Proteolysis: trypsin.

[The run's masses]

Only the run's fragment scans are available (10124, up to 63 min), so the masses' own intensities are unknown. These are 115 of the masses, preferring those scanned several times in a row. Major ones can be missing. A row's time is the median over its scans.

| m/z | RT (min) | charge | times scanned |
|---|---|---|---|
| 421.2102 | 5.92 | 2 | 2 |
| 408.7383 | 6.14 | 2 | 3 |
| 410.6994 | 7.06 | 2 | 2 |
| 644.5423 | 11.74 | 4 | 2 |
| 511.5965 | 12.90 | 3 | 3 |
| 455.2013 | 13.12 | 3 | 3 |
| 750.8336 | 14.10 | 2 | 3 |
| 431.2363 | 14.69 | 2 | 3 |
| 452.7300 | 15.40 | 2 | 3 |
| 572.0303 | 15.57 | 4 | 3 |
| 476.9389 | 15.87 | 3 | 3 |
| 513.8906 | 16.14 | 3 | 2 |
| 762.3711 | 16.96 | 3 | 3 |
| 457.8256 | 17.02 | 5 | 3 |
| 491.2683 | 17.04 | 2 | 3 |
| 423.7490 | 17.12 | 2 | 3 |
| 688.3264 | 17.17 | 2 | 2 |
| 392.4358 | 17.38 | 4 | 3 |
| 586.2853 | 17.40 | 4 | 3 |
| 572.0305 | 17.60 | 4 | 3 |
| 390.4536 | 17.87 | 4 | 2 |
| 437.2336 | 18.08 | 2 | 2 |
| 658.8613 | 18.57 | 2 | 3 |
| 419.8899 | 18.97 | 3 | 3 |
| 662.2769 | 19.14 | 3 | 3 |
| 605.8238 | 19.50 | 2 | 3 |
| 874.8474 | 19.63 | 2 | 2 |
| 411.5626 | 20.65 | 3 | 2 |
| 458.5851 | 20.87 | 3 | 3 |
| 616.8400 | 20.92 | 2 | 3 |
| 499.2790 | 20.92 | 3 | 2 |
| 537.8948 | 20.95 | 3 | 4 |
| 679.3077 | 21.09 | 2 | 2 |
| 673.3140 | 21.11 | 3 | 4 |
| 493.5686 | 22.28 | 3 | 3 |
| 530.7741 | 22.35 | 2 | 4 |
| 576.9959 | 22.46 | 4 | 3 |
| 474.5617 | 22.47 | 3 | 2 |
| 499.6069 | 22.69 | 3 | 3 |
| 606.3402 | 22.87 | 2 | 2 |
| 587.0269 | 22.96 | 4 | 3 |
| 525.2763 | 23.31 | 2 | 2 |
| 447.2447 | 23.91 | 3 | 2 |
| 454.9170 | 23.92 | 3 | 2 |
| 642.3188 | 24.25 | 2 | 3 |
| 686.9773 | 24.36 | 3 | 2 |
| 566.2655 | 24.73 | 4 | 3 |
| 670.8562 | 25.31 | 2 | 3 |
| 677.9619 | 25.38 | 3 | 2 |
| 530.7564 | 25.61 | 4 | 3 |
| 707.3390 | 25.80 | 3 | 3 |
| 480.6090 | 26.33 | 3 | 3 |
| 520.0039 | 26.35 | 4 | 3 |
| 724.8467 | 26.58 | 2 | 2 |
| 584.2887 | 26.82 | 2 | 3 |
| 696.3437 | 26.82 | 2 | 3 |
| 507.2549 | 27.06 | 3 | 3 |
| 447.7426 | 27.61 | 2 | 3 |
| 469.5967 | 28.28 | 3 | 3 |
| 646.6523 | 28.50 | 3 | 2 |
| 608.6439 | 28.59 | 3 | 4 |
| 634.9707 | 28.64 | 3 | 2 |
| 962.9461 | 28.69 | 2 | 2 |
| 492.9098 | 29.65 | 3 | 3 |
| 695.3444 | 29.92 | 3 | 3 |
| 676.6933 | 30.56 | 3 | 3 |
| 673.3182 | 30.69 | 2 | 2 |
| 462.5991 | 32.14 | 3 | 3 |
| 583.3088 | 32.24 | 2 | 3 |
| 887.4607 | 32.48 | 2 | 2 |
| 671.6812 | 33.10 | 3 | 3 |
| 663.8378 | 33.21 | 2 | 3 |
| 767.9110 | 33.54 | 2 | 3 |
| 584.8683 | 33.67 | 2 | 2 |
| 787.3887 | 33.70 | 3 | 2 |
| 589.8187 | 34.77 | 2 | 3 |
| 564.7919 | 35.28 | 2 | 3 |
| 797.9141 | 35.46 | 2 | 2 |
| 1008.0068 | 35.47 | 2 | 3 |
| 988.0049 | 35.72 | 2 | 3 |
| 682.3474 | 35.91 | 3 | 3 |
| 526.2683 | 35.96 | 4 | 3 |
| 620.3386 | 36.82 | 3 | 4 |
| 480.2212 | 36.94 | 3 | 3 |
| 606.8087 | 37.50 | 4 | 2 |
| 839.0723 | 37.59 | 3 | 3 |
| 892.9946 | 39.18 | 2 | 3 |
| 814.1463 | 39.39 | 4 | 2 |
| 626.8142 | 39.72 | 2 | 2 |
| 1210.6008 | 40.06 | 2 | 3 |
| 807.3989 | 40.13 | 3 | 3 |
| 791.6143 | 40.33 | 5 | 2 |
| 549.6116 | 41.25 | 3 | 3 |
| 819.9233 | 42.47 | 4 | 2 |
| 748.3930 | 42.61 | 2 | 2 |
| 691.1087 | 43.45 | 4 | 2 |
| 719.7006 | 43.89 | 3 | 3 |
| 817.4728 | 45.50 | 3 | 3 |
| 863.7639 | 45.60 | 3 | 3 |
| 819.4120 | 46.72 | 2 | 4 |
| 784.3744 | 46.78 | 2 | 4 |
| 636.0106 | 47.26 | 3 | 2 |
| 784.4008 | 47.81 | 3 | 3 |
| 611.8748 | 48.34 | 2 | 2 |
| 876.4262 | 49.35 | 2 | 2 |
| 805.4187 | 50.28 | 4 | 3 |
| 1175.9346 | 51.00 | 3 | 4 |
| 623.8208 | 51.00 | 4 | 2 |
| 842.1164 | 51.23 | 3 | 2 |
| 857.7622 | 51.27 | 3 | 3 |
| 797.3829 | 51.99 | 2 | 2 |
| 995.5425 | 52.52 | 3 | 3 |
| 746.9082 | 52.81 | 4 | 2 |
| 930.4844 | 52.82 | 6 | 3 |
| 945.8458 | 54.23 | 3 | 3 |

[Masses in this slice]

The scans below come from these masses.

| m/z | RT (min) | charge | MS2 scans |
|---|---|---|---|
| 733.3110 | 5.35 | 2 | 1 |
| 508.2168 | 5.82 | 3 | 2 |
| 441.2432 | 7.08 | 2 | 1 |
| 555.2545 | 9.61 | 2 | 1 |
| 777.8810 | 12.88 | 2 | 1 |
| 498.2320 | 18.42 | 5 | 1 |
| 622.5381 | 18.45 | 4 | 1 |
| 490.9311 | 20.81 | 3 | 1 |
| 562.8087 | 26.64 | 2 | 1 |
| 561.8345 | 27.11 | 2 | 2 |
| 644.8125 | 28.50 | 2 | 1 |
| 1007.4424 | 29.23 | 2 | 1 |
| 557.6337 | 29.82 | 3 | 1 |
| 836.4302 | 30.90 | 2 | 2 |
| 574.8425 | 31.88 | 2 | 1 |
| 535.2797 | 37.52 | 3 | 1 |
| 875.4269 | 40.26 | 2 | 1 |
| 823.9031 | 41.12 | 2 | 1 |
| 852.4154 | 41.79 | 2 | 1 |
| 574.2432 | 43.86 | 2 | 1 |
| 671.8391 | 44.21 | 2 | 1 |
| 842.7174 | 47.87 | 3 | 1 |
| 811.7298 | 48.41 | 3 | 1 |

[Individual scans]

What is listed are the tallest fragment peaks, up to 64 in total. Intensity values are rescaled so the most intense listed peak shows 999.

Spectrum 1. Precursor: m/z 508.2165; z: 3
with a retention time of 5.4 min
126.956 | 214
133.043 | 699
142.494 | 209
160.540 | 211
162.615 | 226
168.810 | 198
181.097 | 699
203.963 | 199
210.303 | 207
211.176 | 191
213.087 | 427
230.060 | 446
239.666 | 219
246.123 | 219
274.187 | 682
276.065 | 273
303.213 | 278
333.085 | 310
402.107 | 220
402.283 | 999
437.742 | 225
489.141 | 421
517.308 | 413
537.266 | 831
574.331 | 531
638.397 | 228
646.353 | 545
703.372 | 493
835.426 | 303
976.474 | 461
Best match: C(cam)DSSPDSAED(cam)VRK - very low / C(cam)DSSPD(cam)SAEDVRK - very low / C(cam)DSSPDSAE(cam)DVRK - very low
The fragments leave the site open.
Explained peaks (top candidate):
133.04,a1
276.07,b2
303.21,y2
402.28,y3
537.27,y9++
574.33,y4
703.37,y5
976.47,y8

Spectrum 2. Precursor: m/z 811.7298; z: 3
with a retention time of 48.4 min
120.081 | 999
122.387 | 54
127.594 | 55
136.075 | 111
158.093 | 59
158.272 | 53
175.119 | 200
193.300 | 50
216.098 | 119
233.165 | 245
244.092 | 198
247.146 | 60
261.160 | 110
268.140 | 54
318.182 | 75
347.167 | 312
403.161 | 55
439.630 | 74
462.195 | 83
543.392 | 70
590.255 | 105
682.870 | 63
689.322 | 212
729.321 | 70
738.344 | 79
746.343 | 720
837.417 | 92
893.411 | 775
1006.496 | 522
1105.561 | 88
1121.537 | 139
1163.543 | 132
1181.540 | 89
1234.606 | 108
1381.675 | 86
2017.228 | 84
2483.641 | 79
Best match: FLYGEQVDGTAFVIFGVQDGDR - very high
Explained peaks:
120.08,imm(F)
136.08,imm(Y)
158.09,y1-NH3
175.12,y1
216.10,int. QD-CO
233.17,a2
244.09,int. QD
247.15,int. FV
261.16,b2
318.18,int. AFV
347.17,y3
462.20,y4
590.26,y5
689.32,y6
729.32,y7-NH3
738.34,b6
746.34,y7
837.42,b7
893.41,y8
1006.50,y9
1105.56,y10
1163.54,b11-H2O
1181.54,b11

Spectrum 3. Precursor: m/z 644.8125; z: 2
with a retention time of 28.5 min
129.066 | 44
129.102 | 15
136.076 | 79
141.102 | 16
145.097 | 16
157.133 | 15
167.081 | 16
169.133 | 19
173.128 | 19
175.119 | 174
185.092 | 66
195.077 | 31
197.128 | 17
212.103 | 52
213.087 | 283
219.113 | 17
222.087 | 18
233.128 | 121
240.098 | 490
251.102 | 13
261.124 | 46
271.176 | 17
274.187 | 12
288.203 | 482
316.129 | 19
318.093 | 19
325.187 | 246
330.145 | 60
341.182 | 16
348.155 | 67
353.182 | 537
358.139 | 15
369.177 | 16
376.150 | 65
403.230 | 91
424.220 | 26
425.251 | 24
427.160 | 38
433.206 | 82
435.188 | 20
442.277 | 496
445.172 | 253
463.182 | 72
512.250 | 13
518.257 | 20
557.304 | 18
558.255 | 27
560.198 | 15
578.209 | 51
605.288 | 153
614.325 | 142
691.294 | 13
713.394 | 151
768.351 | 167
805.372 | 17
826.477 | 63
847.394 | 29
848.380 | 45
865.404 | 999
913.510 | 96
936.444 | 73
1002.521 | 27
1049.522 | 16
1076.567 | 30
Best match: (pyro)-QQLAPYSDDLR - very high
Explained peaks:
136.08,imm(Y)
175.12,y1
212.10,a2
222.09,b2-H2O
233.13,int. PY-CO
240.10,b2
251.10,int. YS
261.12,int. PY
271.18,y2-NH3
288.20,y2
318.09,int. SDD
325.19,a3
330.15,int. PYS-H2O
348.16,int. PYS
353.18,b3
403.23,y3
424.22,b4
433.21,y7++
463.18,int. PYSD
518.26,y4
578.21,int. PYSDD
605.29,y5
691.29,int. PYSDDL
768.35,y6
847.39,y7-H2O
848.38,y7-NH3
865.40,y7
936.44,y8
1049.52,y9

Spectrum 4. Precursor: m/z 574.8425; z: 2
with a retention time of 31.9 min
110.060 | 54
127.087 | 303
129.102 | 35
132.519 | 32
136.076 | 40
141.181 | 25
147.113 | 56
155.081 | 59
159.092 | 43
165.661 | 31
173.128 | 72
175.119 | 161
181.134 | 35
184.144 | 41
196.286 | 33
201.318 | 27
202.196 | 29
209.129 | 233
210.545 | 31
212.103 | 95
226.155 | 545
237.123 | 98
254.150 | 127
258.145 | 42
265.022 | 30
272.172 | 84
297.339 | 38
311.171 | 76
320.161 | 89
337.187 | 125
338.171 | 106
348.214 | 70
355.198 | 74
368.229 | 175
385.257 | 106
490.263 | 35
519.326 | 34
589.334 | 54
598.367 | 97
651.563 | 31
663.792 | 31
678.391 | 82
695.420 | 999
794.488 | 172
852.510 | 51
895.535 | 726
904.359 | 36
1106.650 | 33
Best match: (+26)-QVTVPNVPIR - high
Explained peaks:
127.09,a1
155.08,b1
175.12,y1
212.10,int. PN
226.16,a2
237.12,b2-NH3
254.15,b2
311.17,int. VPN
337.19,b3-H2O
338.17,b3-NH3
348.21,y6++
355.20,b3
368.23,y3-NH3
385.26,y3
598.37,y5
678.39,y6-NH3
695.42,y6
794.49,y7
895.54,y8

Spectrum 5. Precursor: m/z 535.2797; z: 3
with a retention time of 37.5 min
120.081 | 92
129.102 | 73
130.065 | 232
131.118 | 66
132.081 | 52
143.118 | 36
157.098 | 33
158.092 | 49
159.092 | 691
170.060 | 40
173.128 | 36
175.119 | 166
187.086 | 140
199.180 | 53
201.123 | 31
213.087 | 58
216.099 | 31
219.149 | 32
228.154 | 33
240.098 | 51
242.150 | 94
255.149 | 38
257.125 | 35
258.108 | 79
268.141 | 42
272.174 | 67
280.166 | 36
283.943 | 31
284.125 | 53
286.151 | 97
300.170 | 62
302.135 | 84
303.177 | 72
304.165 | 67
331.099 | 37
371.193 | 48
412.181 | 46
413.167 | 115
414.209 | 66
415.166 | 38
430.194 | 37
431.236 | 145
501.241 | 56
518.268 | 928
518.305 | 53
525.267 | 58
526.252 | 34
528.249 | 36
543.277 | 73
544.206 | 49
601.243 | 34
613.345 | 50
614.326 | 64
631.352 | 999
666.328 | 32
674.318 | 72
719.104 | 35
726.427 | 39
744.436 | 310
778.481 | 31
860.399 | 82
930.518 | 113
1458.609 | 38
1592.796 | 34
Best match: LQETAMWLLSQQR - very high
Explained peaks:
158.09,y1-NH3
159.09,imm(W)
173.13,int. LS-CO
175.12,y1
201.12,int. LS
216.10,int. SQ
240.10,int. QE-H2O
242.15,b2
257.13,int. QQ
258.11,int. QE
272.17,int. WL-CO
284.13,int. ETA-H2O
286.15,y2-NH3
300.17,int. WL
302.14,int. ETA
303.18,y2
371.19,b3
414.21,y3-NH3
430.19,int. QETA
431.24,y3
501.24,y4-NH3
518.27,y4
525.27,b5-H2O
526.25,b5-NH3
543.28,b5
613.35,y5-H2O
614.33,y5-NH3
631.35,y5
674.32,b6
726.43,y6-H2O
744.44,y6
860.40,b7
930.52,y7

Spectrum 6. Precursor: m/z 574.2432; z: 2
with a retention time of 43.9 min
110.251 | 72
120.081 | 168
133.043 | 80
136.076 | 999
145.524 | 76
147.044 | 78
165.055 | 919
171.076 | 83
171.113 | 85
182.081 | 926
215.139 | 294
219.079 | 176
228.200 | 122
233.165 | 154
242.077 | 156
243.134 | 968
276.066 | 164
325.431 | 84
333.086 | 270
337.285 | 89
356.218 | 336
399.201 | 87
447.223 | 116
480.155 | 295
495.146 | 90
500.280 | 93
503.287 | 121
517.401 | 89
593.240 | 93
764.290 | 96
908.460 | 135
Best match: LELFGC(cam)DMY - high
Explained peaks:
120.08,imm(F)
133.04,imm(C(cam))
136.08,imm(Y)
182.08,y1
215.14,a2
243.13,b2
276.07,int. C(cam)D
333.09,int. GC(cam)D
356.22,b3
447.22,int. ELFG
480.16,int. FGC(cam)D
503.29,b4

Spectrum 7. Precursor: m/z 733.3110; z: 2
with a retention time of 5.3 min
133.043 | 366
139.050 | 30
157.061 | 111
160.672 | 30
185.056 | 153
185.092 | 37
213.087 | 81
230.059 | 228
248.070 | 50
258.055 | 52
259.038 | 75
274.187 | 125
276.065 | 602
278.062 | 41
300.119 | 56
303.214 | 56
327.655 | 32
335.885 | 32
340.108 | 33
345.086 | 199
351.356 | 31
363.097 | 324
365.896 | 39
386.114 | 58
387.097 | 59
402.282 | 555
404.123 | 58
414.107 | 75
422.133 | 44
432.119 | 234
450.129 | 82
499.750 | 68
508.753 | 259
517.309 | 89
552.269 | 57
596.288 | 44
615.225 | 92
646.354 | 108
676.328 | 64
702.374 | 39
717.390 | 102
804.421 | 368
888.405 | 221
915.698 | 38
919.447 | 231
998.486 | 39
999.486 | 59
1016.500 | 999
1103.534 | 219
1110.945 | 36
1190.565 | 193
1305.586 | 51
Best match: C(cam)DSSPDSAEDVRK - very high
Explained peaks:
133.04,a1
185.09,int. SP
213.09,int. PD
248.07,a2
258.06,b2-H2O
276.07,b2
300.12,int. SPD
303.21,y2
345.09,b3-H2O
363.10,b3
402.28,y3
422.13,a4
432.12,b4-H2O
450.13,b4
499.75,y9-H2O++
508.75,y9++
517.31,y4
552.27,y10++
615.23,int. PDSAED
646.35,y5
717.39,y6
804.42,y7
919.45,y8
998.49,y9-H2O
1016.50,y9
1103.53,y10
1190.57,y11
1305.59,y12

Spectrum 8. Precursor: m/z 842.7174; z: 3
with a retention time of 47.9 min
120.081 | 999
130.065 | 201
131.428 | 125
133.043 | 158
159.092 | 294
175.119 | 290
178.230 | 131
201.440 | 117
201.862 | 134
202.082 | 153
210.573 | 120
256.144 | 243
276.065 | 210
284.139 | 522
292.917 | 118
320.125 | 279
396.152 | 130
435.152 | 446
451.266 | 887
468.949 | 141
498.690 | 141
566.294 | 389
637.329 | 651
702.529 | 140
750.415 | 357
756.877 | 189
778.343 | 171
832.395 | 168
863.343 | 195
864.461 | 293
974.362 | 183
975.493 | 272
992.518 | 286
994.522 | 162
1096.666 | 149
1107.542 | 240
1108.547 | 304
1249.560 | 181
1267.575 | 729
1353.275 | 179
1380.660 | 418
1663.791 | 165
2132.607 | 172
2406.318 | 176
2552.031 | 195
Best match: DGFDISNNPWIC(cam)DQNLADLYR - very high
Explained peaks:
120.08,imm(F)
133.04,imm(C(cam))
159.09,imm(W)
175.12,y1
202.08,int. SN
256.14,int. PW-CO
276.07,int. C(cam)D
284.14,int. PW
320.13,b3
435.15,b4
451.27,y3
566.29,y4
637.33,y5
750.42,y6
832.40,y13++
864.46,y7
975.49,y8-NH3
992.52,y8
1107.54,y9
1108.55,y9 isotope
1249.56,y10-H2O
1267.58,y10
1380.66,y11
1663.79,y13

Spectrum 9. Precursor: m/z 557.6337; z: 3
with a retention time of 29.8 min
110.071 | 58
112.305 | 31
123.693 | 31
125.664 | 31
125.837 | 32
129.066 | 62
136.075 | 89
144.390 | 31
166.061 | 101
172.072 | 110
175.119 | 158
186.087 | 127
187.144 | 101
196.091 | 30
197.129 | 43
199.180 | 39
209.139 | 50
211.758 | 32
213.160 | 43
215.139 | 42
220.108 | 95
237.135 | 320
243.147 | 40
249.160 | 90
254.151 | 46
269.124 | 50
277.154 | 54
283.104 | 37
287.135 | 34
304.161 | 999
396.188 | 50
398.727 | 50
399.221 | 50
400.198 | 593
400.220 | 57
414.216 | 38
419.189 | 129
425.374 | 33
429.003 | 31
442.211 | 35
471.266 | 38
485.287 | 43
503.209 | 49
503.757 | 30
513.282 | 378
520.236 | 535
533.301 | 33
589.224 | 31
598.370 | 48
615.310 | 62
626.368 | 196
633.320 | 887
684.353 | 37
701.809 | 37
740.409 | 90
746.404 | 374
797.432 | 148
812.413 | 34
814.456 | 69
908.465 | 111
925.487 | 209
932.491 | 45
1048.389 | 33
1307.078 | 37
Best match: VHYILNGQILTDER - very high
Explained peaks:
110.07,imm(H)
136.08,imm(Y)
172.07,int. NG
175.12,y1
186.09,int. GQ
187.14,int. LT-CO
197.13,int. LT-H2O
209.14,a2
215.14,int. LT
237.14,b2
249.16,int. YI-CO
277.15,int. YI
287.14,y2-NH3
304.16,y2
399.22,b7++
400.20,b3
414.22,int. HYI
419.19,y3
485.29,a4
503.21,y4-NH3
513.28,b4
520.24,y4
598.37,a5
615.31,y5-H2O
626.37,b5
633.32,y5
740.41,b6
746.40,y6
797.43,b7
908.47,b8-NH3
925.49,b8

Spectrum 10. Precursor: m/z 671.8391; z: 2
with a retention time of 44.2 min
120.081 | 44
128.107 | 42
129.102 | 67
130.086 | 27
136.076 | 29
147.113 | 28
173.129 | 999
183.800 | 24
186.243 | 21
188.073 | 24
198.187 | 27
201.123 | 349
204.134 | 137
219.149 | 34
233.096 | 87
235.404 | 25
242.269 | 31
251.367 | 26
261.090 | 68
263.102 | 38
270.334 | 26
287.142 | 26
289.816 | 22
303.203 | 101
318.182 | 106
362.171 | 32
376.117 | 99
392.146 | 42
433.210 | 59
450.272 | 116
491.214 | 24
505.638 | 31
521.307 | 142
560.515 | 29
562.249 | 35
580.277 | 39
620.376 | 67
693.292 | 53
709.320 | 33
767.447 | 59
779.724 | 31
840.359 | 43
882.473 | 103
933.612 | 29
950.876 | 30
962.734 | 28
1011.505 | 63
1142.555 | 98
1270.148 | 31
Best match: TVMEN(deam)FVAFVGK - very high
Explained peaks:
120.08,imm(F)
129.10,y1-H2O
130.09,y1-NH3
147.11,y1
173.13,a2
201.12,b2
204.13,y2
233.10,int. ME-CO
261.09,int. ME
263.10,int. N(deam)F
303.20,y3
318.18,int. FVA
362.17,int. N(deam)FV
376.12,int. MEN(deam)
392.15,int. EN(deam)F
433.21,int. N(deam)FVA
450.27,y4
491.21,int. EN(deam)FV
521.31,y5
620.38,y6
767.45,y7
882.47,y8
1011.51,y9
1142.56,y10

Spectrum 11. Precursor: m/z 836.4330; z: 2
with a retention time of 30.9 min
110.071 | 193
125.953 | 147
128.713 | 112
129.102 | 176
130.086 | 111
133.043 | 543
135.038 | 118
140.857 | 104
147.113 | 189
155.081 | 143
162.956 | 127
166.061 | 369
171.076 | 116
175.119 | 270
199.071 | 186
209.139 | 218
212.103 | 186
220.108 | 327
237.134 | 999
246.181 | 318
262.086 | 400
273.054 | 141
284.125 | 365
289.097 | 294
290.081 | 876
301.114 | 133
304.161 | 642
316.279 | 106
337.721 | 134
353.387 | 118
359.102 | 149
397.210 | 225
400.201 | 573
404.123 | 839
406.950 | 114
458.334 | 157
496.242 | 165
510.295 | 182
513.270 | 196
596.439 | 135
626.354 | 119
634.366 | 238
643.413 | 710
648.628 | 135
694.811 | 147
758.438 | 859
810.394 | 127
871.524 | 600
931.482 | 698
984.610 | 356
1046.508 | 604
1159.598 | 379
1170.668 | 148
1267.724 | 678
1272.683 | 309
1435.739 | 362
Relative to scan 9, this peptide measures about 0.97 Da heavier. The peaks in common include scan 9's b2, b3, y1 and y2.
Best match: VHYILN(deam)GQILTDER - high
Explained peaks:
110.07,imm(H)
175.12,y1
209.14,a2
237.13,b2
301.11,int. N(deam)GQ
304.16,y2
400.20,b3
931.48,y8
1046.51,y9
1159.60,y10
1272.68,y11
1435.74,y12

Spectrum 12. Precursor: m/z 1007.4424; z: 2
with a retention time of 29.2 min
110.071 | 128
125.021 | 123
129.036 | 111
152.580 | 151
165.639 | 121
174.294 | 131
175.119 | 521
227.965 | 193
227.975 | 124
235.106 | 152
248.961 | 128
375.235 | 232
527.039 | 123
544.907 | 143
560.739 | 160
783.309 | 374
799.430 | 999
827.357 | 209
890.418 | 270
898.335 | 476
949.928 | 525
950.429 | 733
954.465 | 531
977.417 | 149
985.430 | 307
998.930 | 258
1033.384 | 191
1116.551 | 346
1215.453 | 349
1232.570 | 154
Best match: DFVHFDDTSEPPTETVR with a sodium ion in place of a proton (+21.982 Da); the site is not settled - low
Explained peaks:
110.07,imm(H)
175.12,y1
375.24,y3
783.31,b6
799.43,y7
898.34,b7
998.93,prec-NH3++
1116.55,y10
1215.45,b10

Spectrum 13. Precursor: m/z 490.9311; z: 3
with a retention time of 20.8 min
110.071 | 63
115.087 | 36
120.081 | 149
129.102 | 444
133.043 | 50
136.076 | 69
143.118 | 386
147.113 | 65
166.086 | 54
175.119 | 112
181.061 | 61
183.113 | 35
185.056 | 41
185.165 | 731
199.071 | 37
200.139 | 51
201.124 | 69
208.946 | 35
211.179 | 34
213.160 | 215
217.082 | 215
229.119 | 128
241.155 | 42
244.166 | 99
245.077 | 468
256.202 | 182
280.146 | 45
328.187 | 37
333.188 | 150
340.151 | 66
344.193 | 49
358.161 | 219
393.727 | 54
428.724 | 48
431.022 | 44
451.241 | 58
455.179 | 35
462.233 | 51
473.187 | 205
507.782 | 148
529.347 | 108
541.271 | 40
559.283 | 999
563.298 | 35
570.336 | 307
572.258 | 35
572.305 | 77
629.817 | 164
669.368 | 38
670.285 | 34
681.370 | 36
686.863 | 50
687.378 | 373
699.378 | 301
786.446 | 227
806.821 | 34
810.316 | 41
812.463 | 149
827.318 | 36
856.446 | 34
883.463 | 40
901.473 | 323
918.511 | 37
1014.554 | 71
Best match: VIDELDVKPEGTR - very high
Explained peaks:
175.12,y1
185.17,a2
201.12,int. ID-CO
213.16,b2
217.08,int. DE-CO
229.12,int. ID
245.08,int. DE
280.15,y5++
328.19,b3
333.19,y3
340.15,int. IDE-H2O
344.19,y6++
358.16,int. IDE
393.73,y7++
451.24,y8++
462.23,y4
473.19,int. DELD
507.78,y9++
541.27,y5-H2O
559.28,y5
563.30,y10-H2O++
572.31,y10++
629.82,y11++
669.37,y6-H2O
687.38,y6
786.45,y7
883.46,y8-H2O
901.47,y8
1014.55,y9

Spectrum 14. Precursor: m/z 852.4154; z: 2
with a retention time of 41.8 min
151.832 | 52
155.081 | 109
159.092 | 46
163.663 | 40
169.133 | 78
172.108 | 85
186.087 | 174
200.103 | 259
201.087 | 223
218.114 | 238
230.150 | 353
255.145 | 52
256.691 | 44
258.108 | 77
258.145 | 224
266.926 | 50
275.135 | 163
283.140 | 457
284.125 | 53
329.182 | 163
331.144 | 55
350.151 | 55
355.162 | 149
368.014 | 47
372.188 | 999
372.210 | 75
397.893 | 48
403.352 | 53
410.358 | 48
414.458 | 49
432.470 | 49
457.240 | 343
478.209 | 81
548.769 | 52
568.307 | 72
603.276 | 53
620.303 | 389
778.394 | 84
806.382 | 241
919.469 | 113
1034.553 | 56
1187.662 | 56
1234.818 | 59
Best match: (cam)-SIAQYWLGC(cam)PVPGQA - moderate
Explained peaks:
155.08,int. PG
159.09,imm(W)
186.09,int. GQ
200.10,y2-H2O
201.09,y2-NH3
218.11,y2
230.15,a2
258.11,y3-NH3
258.15,b2
275.14,y3
283.14,int. PGQ
329.18,b3
331.14,int. LGC(cam)
350.15,int. YW
355.16,y4-NH3
372.19,y4
457.24,b4
478.21,int. QYW
568.31,y6
603.28,b5-NH3
620.30,b5
806.38,b6
919.47,b7

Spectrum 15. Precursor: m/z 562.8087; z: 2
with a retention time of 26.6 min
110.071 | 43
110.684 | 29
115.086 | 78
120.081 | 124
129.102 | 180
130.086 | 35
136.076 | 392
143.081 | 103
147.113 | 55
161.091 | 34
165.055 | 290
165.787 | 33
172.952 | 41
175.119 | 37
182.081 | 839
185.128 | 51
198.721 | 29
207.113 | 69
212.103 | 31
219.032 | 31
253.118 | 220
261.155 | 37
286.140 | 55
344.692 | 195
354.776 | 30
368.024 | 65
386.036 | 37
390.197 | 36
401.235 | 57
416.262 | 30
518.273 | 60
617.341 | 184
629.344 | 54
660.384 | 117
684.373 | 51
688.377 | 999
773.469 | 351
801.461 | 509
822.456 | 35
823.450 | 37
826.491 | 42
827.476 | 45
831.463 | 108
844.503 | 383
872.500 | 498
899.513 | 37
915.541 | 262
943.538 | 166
Best match: RPYTVAIAAY - very high
Explained peaks:
115.09,int. AA-CO
136.08,imm(Y)
143.08,int. AA
182.08,y1
185.13,int. AI
253.12,y2
344.69,b6++
401.24,b7++
518.27,b4
617.34,b5
660.38,a6
688.38,b6
773.47,a7
801.46,b7
844.50,a8
872.50,b8
915.54,a9
943.54,b9

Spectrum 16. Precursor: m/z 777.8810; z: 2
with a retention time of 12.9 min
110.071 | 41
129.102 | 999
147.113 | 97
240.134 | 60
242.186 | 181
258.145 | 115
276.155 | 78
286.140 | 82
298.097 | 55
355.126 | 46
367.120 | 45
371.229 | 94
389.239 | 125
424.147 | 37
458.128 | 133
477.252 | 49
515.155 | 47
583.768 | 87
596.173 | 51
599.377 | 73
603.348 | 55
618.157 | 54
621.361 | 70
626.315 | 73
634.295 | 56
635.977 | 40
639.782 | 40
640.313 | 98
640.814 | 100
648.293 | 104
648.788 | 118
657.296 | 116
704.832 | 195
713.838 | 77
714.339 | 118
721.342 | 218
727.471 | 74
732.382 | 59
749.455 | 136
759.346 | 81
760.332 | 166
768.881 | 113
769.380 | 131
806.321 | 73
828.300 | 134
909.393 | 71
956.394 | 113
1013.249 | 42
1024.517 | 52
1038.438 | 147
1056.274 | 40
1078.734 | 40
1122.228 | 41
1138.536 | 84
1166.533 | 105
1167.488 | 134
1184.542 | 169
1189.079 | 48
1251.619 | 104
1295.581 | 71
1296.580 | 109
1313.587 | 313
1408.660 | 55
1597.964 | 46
Best match: LKEC(cam)C(cam)DKPLLEK + a sodium ion in place of a proton (+21.982 Da) (site open) - high
Explained peaks:
129.10,y1-H2O
147.11,y1
242.19,b2
258.15,y2-H2O
276.16,y2
371.23,b3
389.24,y3
583.77,b9++
599.38,y5
640.31,b10++
640.81,b10++ isotope
648.29,y10-H2O++
648.79,y10-NH3++
657.30,y10++
704.83,b11++
721.34,y11++
727.47,y6
768.88,prec-H2O++
769.38,prec-H2O++ isotope
828.30,b6
956.39,b7
1024.52,y8
1138.54,a9
1166.53,b9
1184.54,y9
1295.58,y10-H2O
1296.58,y10-H2O isotope
1313.59,y10
1408.66,b11

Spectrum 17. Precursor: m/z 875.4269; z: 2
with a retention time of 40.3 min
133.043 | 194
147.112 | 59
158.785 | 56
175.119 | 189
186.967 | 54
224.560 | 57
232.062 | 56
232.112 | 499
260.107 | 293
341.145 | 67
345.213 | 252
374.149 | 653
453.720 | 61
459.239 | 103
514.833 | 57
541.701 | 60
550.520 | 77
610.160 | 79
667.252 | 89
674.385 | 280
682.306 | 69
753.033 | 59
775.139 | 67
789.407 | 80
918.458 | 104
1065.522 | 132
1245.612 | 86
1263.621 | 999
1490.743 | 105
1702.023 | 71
Best match: C(cam)VNLPTFEDAVLTDR - very high
Explained peaks:
133.04,a1
175.12,y1
232.11,a2
260.11,b2
374.15,b3
674.39,y6
789.41,y7
918.46,y8
1065.52,y9
1245.61,y11-H2O
1263.62,y11
1490.74,y13

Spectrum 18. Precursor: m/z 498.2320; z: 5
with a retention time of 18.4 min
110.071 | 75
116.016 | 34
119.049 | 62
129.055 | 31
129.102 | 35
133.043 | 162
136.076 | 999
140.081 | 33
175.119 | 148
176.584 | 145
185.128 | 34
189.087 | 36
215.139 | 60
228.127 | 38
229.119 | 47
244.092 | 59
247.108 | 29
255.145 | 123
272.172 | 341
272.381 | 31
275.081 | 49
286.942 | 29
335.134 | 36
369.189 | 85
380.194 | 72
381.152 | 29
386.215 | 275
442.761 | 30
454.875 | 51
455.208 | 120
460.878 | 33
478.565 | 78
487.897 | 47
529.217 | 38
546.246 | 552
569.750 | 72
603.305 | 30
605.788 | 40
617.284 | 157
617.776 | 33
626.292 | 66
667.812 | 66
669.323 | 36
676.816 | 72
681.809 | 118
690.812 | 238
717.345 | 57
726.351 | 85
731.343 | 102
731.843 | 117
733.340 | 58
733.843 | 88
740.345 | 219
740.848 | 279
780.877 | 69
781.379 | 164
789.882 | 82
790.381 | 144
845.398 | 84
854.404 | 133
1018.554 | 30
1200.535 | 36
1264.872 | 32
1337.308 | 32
Best match: EIHKEEYAHNEVVEYAC(cam)NPR - very high
Explained peaks:
110.07,imm(H)
133.04,imm(C(cam))
136.08,imm(Y)
175.12,y1
215.14,a2
229.12,int. EV
244.09,int. NE
255.15,y2-NH3
272.17,y2
275.08,int. C(cam)N
369.19,y3-NH3
380.19,b3
381.15,int. HNE
386.22,y3
460.88,b11+++
529.22,y4-NH3
546.25,y4
617.28,y5
617.78,b10-NH3++
626.29,b10++
681.81,b11-H2O++
690.81,b11++
731.34,b12-H2O++
731.84,b12-H2O++ isotope
740.35,b12++
740.85,b12++ isotope
780.88,b13-H2O++
789.88,b13++
790.38,b13++ isotope
845.40,b14-H2O++
854.40,b14++

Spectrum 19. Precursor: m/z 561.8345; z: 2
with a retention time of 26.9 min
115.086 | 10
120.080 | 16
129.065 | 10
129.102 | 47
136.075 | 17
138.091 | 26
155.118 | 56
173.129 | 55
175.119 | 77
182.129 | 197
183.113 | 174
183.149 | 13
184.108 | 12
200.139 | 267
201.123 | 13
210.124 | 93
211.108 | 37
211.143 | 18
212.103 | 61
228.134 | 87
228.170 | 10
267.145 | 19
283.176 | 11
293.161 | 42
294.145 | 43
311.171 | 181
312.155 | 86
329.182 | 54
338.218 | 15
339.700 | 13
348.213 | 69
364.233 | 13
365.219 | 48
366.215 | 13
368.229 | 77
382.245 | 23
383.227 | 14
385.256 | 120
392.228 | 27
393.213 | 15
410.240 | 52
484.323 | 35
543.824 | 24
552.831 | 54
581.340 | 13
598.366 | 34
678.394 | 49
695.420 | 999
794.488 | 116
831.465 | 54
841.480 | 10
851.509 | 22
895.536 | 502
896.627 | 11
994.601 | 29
Relative to scan 4, this peptide measures about 26.02 Da lighter. Recurring here: that scan's y1, y3, y5, y6, y6++, y7 and y8. Moved by the same mass: that scan's b2 to 228.13, b3 to 329.18.
Best match: QVTVPNVPIR - very high
Explained peaks:
173.13,int. VT-CO
175.12,y1
183.11,int. VT-H2O
183.15,int. PI-CO
184.11,int. PN-CO
200.14,a2
201.12,int. VT
210.12,b2-H2O
211.11,b2-NH3
211.14,int. PI
212.10,int. PN
228.13,b2
311.17,b3-H2O
312.16,b3-NH3
329.18,b3
339.70,y6-NH3++
348.21,y6++
368.23,y3-NH3
385.26,y3
410.24,b4-H2O
484.32,y4
552.83,prec-H2O++
581.34,y5-NH3
598.37,y5
678.39,y6-NH3
695.42,y6
794.49,y7
895.54,y8
994.60,y9

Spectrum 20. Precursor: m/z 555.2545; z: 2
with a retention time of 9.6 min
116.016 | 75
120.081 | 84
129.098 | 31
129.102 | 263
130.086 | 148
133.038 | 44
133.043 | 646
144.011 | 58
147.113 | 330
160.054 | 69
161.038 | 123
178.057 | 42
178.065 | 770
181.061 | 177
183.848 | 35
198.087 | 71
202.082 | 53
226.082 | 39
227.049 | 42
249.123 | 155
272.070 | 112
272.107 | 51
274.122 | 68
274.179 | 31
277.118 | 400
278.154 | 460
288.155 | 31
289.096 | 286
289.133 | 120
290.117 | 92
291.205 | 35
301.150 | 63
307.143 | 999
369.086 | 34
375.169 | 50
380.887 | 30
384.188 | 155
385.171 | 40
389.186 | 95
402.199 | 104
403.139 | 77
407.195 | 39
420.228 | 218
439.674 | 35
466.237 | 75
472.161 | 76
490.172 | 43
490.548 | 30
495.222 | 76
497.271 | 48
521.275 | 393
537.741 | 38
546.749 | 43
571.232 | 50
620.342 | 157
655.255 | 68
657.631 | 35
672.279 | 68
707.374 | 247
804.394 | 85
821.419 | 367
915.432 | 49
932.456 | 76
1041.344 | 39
Best match: C(cam)QNSVTIC(cam)K - high
Explained peaks:
129.10,y1-H2O
130.09,y1-NH3
133.04,a1
147.11,y1
202.08,int. NS
272.07,b2-NH3
274.12,int. IC(cam)
288.16,int. SVT
289.10,b2
289.13,y2-H2O
290.12,y2-NH3
301.15,int. NSV
307.14,y2
375.17,int. TIC(cam)
402.20,int. NSVT
403.14,b3
420.23,y3
466.24,y8-H2O++
472.16,b4-H2O
490.17,b4
521.28,y4
546.75,prec-NH3++
571.23,b5-H2O
620.34,y5
672.28,b6-H2O
707.37,y6
804.39,y7-NH3
821.42,y7
932.46,y8-NH3

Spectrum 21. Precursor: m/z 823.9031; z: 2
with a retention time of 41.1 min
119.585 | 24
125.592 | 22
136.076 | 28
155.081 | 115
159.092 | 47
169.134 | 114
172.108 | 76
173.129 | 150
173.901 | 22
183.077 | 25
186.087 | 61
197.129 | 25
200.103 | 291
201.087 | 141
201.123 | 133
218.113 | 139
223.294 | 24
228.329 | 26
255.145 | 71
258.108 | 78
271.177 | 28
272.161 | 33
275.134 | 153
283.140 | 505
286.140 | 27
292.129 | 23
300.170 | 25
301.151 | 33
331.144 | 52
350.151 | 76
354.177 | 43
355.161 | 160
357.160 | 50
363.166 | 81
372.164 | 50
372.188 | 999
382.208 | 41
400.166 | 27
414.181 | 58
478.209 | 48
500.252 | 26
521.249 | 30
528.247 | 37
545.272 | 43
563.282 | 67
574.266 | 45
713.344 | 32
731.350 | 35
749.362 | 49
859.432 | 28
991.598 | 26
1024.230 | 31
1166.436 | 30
Best match: SIAQYWLGC(cam)PVPGQA - very high
Explained peaks:
136.08,imm(Y)
155.08,int. PG
159.09,imm(W)
169.13,int. PV-CO
173.13,a2
186.09,int. GQ
197.13,int. PV
200.10,y2-H2O
201.09,y2-NH3
201.12,b2
218.11,y2
258.11,y3-NH3
272.16,b3
275.13,y3
283.14,int. PGQ
292.13,int. QY
300.17,int. WL
331.14,int. LGC(cam)
350.15,int. YW
354.18,y4-H2O
355.16,y4-NH3
357.16,int. C(cam)PV
363.17,int. AQY
372.19,y4
382.21,b4-H2O
414.18,int. GC(cam)PV
478.21,int. QYW
545.27,b5-H2O
563.28,b5
731.35,b6-H2O
749.36,b6

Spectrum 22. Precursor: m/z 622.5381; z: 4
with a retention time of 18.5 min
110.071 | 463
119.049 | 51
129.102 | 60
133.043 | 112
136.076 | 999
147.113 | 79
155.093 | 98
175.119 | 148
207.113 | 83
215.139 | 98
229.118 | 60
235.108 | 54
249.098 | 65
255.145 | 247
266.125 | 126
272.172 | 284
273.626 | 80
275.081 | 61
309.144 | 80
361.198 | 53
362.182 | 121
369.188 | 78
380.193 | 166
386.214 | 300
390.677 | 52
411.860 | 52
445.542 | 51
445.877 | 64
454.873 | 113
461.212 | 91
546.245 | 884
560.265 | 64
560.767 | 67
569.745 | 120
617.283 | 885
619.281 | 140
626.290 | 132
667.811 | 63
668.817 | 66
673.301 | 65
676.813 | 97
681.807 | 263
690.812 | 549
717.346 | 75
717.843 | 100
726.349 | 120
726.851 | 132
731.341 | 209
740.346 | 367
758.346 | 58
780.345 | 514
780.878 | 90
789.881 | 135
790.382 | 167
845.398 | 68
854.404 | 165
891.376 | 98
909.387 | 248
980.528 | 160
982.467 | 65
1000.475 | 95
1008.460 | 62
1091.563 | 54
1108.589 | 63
The same neutral mass as scan 18, in a different charge state and at about the same time. Shared peaks include that scan's b12++, b13++, b14++, y1, y2, y3, y4 and y5.
Best match: EIHKEEYAHNEVVEYAC(cam)NPR - very high
Explained peaks:
110.07,imm(H)
133.04,imm(C(cam))
136.08,imm(Y)
175.12,y1
207.11,int. YA-CO
215.14,a2
229.12,int. EV
235.11,int. YA
255.15,y2-NH3
272.17,y2
273.63,y4++
275.08,int. C(cam)N
309.14,y5++
362.18,b3-H2O
369.19,y3-NH3
380.19,b3
386.21,y3
390.68,y6++
546.25,y4
560.27,b9-H2O++
560.77,b9-H2O++ isotope
617.28,y5
626.29,b10++
681.81,b11-H2O++
690.81,b11++
731.34,b12-H2O++
740.35,b12++
780.35,y6
780.88,b13-H2O++
789.88,b13++
790.38,b13++ isotope
845.40,b14-H2O++
854.40,b14++
891.38,y7-H2O
909.39,y7
982.47,b8-H2O
1000.48,b8
1008.46,y8

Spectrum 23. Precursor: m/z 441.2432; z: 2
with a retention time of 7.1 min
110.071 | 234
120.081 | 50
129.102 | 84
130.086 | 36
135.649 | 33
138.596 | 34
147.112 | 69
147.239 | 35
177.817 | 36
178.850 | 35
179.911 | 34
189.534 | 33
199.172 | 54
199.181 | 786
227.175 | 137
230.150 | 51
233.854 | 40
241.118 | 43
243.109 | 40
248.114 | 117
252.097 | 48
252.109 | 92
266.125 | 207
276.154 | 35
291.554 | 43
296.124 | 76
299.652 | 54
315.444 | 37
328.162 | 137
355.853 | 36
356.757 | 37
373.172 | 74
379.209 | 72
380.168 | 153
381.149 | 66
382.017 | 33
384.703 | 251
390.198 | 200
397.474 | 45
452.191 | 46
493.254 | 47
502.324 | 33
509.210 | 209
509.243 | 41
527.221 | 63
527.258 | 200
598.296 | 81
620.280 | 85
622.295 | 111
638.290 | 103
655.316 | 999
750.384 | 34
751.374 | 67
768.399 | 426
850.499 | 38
Best match: ILGAHNEK - very high
Explained peaks:
110.07,imm(H)
129.10,y1-H2O
130.09,y1-NH3
147.11,y1
199.18,a2
227.18,b2
252.11,int. HN
266.13,int. GAH
276.15,y2
299.65,y5++
328.16,y6++
373.17,y3-NH3
379.21,int. LGAH
380.17,int. GAHN
381.15,int. HNE
384.70,y7++
390.20,y3
452.19,int. AHNE
509.24,y4-H2O
527.26,y4
598.30,y5
638.29,y6-NH3
655.32,y6
750.38,y7-H2O
751.37,y7-NH3
768.40,y7

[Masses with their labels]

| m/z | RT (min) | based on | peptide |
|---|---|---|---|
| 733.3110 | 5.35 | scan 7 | C(cam)DSSPDSAEDVRK |
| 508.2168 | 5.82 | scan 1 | C(cam)DSSPDSAED(cam)VRK (only a guess) |
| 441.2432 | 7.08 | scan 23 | ILGAHNEK |
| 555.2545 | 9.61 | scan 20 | C(cam)QNSVTIC(cam)K |
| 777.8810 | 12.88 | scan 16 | LKEC(cam)C(cam)DKPLLEK + a sodium ion in place of a proton (+21.982 Da) (site open) |
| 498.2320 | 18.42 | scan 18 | EIHKEEYAHNEVVEYAC(cam)NPR |
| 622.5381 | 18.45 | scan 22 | EIHKEEYAHNEVVEYAC(cam)NPR |
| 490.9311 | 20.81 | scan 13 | VIDELDVKPEGTR |
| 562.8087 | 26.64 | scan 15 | RPYTVAIAAY |
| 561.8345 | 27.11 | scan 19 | QVTVPNVPIR |
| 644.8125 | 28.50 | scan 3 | (pyro)-QQLAPYSDDLR |
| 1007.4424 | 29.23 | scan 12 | DFVHFDDTSEPPTETVR with a sodium ion in place of a proton (+21.982 Da); the site is not settled (only a guess) |
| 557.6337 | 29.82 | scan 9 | VHYILNGQILTDER |
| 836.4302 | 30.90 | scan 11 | VHYILN(deam)GQILTDER |
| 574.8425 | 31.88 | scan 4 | (+26)-QVTVPNVPIR |
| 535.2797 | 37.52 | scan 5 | LQETAMWLLSQQR |
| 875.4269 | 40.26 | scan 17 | C(cam)VNLPTFEDAVLTDR |
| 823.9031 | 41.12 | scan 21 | SIAQYWLGC(cam)PVPGQA |
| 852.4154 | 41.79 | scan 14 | (cam)-SIAQYWLGC(cam)PVPGQA (uncertain) |
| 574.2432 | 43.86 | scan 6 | LELFGC(cam)DMY |
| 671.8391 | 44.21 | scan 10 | TVMEN(deam)FVAFVGK |
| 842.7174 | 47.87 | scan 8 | DGFDISNNPWIC(cam)DQNLADLYR |
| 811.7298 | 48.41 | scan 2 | FLYGEQVDGTAFVIFGVQDGDR |